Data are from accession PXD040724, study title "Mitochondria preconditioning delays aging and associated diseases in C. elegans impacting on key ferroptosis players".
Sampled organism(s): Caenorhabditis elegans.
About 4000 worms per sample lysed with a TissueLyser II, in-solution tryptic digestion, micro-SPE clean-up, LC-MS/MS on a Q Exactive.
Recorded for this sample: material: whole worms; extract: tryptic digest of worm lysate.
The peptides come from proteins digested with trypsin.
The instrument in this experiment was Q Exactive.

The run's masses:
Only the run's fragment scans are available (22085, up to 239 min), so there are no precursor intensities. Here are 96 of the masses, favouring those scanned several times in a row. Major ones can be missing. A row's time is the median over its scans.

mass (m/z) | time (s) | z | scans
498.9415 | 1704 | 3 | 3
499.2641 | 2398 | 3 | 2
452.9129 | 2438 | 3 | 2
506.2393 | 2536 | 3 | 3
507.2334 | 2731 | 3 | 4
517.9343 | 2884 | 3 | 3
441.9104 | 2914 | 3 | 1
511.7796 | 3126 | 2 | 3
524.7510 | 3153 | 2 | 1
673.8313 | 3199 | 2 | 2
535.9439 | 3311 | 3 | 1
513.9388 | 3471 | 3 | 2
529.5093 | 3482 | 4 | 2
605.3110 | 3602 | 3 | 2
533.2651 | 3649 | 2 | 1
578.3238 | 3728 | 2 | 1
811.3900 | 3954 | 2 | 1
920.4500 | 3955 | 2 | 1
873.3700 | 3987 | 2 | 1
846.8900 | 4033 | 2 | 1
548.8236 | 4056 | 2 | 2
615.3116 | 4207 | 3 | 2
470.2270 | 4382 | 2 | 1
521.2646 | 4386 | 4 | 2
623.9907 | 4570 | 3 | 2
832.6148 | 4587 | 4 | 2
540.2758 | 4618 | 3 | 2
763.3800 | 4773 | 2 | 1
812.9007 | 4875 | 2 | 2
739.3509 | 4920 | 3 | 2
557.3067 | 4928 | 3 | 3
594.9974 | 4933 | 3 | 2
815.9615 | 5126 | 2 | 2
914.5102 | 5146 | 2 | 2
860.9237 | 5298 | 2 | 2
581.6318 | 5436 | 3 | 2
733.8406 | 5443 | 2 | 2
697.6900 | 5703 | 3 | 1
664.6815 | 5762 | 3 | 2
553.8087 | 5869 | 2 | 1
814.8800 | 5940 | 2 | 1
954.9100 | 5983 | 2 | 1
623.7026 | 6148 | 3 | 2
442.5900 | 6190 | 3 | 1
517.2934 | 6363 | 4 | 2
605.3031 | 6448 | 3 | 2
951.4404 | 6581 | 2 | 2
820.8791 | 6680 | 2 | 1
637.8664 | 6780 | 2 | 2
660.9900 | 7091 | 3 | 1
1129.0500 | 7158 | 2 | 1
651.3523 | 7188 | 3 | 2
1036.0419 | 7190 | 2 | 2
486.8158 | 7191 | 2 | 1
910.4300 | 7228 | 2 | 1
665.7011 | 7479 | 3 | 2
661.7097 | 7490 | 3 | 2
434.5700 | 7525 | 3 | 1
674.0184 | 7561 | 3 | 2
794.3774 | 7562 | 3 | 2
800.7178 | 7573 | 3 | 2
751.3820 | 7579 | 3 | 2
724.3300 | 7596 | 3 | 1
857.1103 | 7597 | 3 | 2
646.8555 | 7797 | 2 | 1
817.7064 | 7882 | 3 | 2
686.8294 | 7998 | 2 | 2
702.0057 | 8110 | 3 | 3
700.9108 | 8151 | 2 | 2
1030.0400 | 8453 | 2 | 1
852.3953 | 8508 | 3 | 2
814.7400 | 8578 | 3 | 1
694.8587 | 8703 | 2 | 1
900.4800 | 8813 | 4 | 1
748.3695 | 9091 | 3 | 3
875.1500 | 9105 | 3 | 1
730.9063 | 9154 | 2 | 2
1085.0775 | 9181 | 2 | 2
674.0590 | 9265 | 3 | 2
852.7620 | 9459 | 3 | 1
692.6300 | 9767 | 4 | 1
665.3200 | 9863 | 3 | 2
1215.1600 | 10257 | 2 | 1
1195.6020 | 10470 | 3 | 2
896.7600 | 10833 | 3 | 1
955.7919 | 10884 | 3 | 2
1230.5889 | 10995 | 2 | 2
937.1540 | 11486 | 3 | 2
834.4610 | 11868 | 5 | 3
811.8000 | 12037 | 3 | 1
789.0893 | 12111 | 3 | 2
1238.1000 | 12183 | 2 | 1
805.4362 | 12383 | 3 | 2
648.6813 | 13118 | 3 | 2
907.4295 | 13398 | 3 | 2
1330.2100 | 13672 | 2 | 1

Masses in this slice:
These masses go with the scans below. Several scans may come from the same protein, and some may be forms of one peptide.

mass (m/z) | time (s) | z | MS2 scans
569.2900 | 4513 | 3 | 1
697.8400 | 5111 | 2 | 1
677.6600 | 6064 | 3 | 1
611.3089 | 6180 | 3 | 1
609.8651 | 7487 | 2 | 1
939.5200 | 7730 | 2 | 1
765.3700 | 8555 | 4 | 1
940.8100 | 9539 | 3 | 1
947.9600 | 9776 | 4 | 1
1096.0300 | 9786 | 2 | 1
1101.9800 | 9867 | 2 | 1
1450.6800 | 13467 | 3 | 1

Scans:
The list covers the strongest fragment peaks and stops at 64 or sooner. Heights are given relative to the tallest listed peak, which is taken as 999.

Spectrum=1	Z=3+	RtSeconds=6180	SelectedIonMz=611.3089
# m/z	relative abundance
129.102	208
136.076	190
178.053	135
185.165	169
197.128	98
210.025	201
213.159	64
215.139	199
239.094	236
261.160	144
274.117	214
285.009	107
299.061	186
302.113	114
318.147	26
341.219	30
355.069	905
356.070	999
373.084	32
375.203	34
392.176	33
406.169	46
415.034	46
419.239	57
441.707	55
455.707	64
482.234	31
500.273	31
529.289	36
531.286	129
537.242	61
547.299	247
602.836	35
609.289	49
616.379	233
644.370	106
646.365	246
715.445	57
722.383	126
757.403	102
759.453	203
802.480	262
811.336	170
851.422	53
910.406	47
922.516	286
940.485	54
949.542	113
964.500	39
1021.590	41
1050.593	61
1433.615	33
Putative peptide: DWEKDHVYLVQFPR [99%]
Ion assignments: 419.239 is y3; 547.299 is y4; 646.365 is y5; 759.453 is y6; 922.516 is y7; 1021.590 is y8; 302.113 is b2; 811.336 is b6; 406.169 is b6++; 910.406 is b7; 455.707 is b7++; 537.242 is b8++; 529.289 is y4-H2O; 757.403 is y12-NH3++; 274.117 is a2; 341.219 is internal-LVQ; 375.203 is internal-VQF; 136.076 is Y immonium

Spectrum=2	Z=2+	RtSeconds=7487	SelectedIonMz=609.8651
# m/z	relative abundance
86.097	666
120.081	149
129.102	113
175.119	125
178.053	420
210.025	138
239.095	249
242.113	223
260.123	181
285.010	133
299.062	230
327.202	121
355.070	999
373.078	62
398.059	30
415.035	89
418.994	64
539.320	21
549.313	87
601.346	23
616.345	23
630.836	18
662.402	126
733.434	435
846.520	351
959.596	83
Putative peptide: TGTIIAINFIR [99%]
Ion assignments: 175.119 is y1; 549.313 is y4; 662.402 is y5; 733.434 is y6; 846.520 is y7; 959.596 is y8; 260.123 is b3; 242.113 is b3-H2O; 539.320 is b6-H2O; 601.346 is parent-NH3++; 86.097 is L/I immonium; 120.081 is F immonium

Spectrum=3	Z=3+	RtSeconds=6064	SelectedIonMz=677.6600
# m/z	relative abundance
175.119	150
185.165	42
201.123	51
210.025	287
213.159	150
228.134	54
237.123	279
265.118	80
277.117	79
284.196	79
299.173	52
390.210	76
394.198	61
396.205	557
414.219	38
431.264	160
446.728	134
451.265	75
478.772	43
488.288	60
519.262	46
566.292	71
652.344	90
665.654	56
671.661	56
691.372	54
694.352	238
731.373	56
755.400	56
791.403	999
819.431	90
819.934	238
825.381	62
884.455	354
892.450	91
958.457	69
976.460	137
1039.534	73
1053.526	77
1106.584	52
Putative peptide: EFLKEEEAYTPQDYLR [99%]
Ion assignments: 175.119 is y1; 451.265 is y3; 566.292 is y4; 694.352 is y5; 791.403 is y6; 396.205 is y6++; 892.450 is y7; 446.728 is y7++; 277.117 is b2; 976.460 is b8; 958.457 is b8-H2O; 671.661 is parent-H2O+++; 237.123 is internal-YT-CO; 265.118 is internal-YT

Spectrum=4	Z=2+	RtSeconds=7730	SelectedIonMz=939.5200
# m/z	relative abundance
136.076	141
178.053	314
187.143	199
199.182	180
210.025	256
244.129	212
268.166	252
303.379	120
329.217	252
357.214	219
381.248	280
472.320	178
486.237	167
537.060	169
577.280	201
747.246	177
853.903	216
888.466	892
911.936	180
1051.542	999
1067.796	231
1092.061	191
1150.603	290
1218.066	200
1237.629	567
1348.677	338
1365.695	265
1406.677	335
Putative peptide: LLATLQSVYPTLTAEEK at M+1 [90%]
Ion assignments: 577.280 is y5; 888.466 is y8; 1051.542 is y9; 1150.603 is y10; 1237.629 is y11; 1365.695 is y12; 1348.677 is y12-NH3; 381.248 is b4-H2O; 199.182 is a2; 136.076 is Y immonium

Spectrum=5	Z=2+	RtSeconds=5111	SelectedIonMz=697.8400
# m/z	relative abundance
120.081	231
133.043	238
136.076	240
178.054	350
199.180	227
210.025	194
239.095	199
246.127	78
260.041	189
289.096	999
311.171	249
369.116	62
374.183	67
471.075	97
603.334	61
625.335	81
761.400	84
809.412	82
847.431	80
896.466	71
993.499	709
Putative peptide: AGC(+57.02)IPSPSPYAFK [90%]
Ion assignments: 625.335 is y5; 809.412 is y7; 896.466 is y8; 993.499 is y9; 289.096 is b3; 120.081 is F immonium; 133.043 is C(cam) immonium; 136.076 is Y immonium

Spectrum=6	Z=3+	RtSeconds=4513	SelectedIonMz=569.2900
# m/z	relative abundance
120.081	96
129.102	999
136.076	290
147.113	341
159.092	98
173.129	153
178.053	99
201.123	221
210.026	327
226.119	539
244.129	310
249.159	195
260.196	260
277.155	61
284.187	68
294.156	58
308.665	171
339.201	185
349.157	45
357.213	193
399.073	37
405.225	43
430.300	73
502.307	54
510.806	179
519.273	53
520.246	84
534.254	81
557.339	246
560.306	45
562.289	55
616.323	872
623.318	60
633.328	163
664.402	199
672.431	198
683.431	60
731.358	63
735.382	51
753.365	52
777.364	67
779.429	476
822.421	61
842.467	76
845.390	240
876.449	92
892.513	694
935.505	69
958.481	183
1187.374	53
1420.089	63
Putative peptide: NPEVGHILNDPNVMR at M+1 [95%]
Ion assignments: 405.225 is y3; 519.273 is y4; 616.323 is y5; 308.665 is y5++; 731.358 is y6; 845.390 is y7; 958.481 is y8; 633.328 is y11++; 842.467 is b8-H2O

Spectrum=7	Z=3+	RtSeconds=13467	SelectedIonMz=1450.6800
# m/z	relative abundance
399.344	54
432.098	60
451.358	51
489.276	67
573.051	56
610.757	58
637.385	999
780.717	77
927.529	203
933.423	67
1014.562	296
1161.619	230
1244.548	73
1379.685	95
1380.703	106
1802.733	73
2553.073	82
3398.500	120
Putative peptide: SADFNSLLDSPGISSLMEQMMSNPSMQASMFSPEVINSIR at M+1 [40%]; or SADFN(+0.98)SLLDSPGISSLMEQMMSNPSMQASMFSPEVINSIR [10%]
Either deamidation, or the instrument picked a heavier isotope.
Ion assignments for the leading candidate: 489.276 is y4; 927.529 is y8; 1014.562 is y9; 1161.619 is y10; 1379.685 is y12

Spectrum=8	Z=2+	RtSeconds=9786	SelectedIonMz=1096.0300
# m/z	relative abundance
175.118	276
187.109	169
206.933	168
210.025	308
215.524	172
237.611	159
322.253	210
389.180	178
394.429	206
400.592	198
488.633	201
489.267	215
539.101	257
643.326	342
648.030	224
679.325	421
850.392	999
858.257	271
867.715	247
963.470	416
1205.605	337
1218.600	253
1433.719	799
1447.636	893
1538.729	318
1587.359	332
Putative peptide: SVMDN(+0.98)PITQQLLGNPEFMR [60%]; or SVMDNPITQQLLGNPEFMR at M+1 [25%]
Either deamidation, or the instrument picked a heavier isotope.
Ion assignments for the leading candidate: 175.118 is y1; 679.325 is y5; 850.392 is y7; 963.470 is y8; 1433.719 is y12; 187.109 is b2

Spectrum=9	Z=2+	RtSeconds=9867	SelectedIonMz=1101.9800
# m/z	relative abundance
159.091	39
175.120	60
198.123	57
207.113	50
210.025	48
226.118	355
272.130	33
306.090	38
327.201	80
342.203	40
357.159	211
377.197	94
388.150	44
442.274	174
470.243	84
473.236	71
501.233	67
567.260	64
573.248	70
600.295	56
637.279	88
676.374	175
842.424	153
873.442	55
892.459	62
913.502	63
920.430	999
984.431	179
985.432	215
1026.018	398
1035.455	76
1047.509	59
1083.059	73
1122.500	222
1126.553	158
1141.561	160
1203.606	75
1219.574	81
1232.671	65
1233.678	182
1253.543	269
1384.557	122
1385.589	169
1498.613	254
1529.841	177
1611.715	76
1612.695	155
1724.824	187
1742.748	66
Putative peptide: SFPQMLNMMSDPSVMEAMR at M+1 [99%]
Ion assignments: 175.120 is y1; 377.197 is y3; 637.279 is y5; 920.430 is y8; 1035.455 is y9; 1122.500 is y10; 1253.543 is y11; 1384.557 is y12; 1498.613 is y13; 1611.715 is y14; 1742.748 is y15; 984.431 is y17++; 573.248 is b5-H2O; 207.113 is a2; 357.159 is internal-PQM; 470.243 is internal-PQML

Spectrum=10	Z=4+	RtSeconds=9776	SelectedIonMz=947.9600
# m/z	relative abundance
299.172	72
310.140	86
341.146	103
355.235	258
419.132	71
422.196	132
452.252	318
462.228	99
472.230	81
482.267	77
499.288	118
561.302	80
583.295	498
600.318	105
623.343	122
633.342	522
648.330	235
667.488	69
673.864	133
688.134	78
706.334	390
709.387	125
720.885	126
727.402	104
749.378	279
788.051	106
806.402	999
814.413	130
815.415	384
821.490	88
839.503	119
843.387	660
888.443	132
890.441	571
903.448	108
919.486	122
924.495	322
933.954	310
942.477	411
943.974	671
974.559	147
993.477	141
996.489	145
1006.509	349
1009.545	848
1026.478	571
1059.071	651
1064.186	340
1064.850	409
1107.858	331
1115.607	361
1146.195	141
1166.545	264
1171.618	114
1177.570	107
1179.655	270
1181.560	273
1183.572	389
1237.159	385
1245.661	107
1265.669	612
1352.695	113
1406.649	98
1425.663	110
Putative peptide: QLLNMIDLMENIHEEVSPQDSSPILVHC(+57.02)SAGVGR [60%]
Ion assignments: 706.334 is y7; 843.387 is y8; 422.196 is y8++; 1265.669 is y12; 633.342 is y12++; 1352.695 is y13; 890.441 is y17++; 933.954 is y18++; 355.235 is b3; 600.318 is b5; 452.252 is b4-NH3; 583.295 is b5-NH3; 924.495 is b8-NH3; 1183.572 is b10-H2O; 996.489 is b17-H2O++; 1166.545 is b20-H2O++; 341.146 is internal-PQD

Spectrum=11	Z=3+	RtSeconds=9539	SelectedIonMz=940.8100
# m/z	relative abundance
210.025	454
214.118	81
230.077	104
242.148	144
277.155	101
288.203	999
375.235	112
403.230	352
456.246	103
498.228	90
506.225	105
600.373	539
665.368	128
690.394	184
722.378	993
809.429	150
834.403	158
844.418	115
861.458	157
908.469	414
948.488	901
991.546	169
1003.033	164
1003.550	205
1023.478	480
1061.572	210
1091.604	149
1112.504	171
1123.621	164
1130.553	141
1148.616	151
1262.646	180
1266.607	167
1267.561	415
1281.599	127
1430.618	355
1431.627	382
Putative peptide: LYNDVQEPLLNSATNSLSGNPFASLR [90%]
Ion assignments: 288.203 is y2; 375.235 is y3; 690.394 is y6; 861.458 is y8; 948.488 is y9; 1061.572 is y10; 1148.616 is y11; 1262.646 is y12; 277.155 is b2; 506.225 is b4

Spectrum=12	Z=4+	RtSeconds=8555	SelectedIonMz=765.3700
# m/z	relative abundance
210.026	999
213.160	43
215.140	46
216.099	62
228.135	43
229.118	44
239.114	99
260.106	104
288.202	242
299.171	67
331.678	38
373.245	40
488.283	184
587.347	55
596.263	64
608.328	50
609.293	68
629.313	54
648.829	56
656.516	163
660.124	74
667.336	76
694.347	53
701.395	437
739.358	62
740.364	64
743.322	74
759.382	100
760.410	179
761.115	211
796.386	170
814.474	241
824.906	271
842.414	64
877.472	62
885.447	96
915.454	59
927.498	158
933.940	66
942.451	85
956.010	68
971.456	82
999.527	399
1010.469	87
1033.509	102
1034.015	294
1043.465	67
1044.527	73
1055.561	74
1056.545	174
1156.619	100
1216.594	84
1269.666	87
Putative peptide: no reliable match

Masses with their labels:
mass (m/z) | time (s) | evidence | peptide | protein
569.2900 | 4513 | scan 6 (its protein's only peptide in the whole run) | NPEVGHILNDPNVMR at M+1 | ubql-1 (rests on one peptide)
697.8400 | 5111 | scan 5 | AGC(+57.02)IPSPSPYAFK | faxc-1
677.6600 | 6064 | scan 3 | EFLKEEEAYTPQDYLR | ptpn-22
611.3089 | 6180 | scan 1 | DWEKDHVYLVQFPR | faxc-1
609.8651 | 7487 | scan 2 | TGTIIAINFIR | ptpn-22
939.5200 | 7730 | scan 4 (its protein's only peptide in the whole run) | LLATLQSVYPTLTAEEK at M+1 | xrn-2 (rests on one peptide)
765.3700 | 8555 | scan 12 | unknown | -
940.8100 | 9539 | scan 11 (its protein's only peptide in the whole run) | LYNDVQEPLLNSATNSLSGNPFASLR | ubql-1 (rests on one peptide)
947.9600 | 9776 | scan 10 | QLLNMIDLMENIHEEVSPQDSSPILVHC(+57.02)SAGVGR (uncertain) | ptpn-22, if the peptide is right
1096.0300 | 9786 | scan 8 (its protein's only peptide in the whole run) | SVMDN(+0.98)PITQQLLGNPEFMR (uncertain) | ubql-1 (rests on one peptide)
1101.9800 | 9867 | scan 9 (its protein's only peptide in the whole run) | SFPQMLNMMSDPSVMEAMR at M+1 | ubql-1 (rests on one peptide)
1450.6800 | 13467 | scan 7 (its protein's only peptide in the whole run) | SADFNSLLDSPGISSLMEQMMSNPSMQASMFSPEVINSIR at M+1 (only a guess) | ubql-1, if the peptide is right (rests on one peptide)

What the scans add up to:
- Scans 1 and 5: 2 peptides of GST N-terminal domain-containing protein (faxc-1, Q9NA74). These scans cover residues 10-36 of its 269 residues.
- Scans 2 and 3: 2 peptides of Protein-tyrosine-phosphatase (ptpn-22, Q95Y26). These scans cover residues 83-98 and 313-323 of its 469 residues. Scan 10 may belong here too.
- Scans 6, 8, 9 and 11: 4 peptides of Ubiquilin (ubql-1, G5EFF7). These scans cover residues 137-155, 171-185, 224-249 and 361-379 of its 502 residues. Scan 7 may belong here too.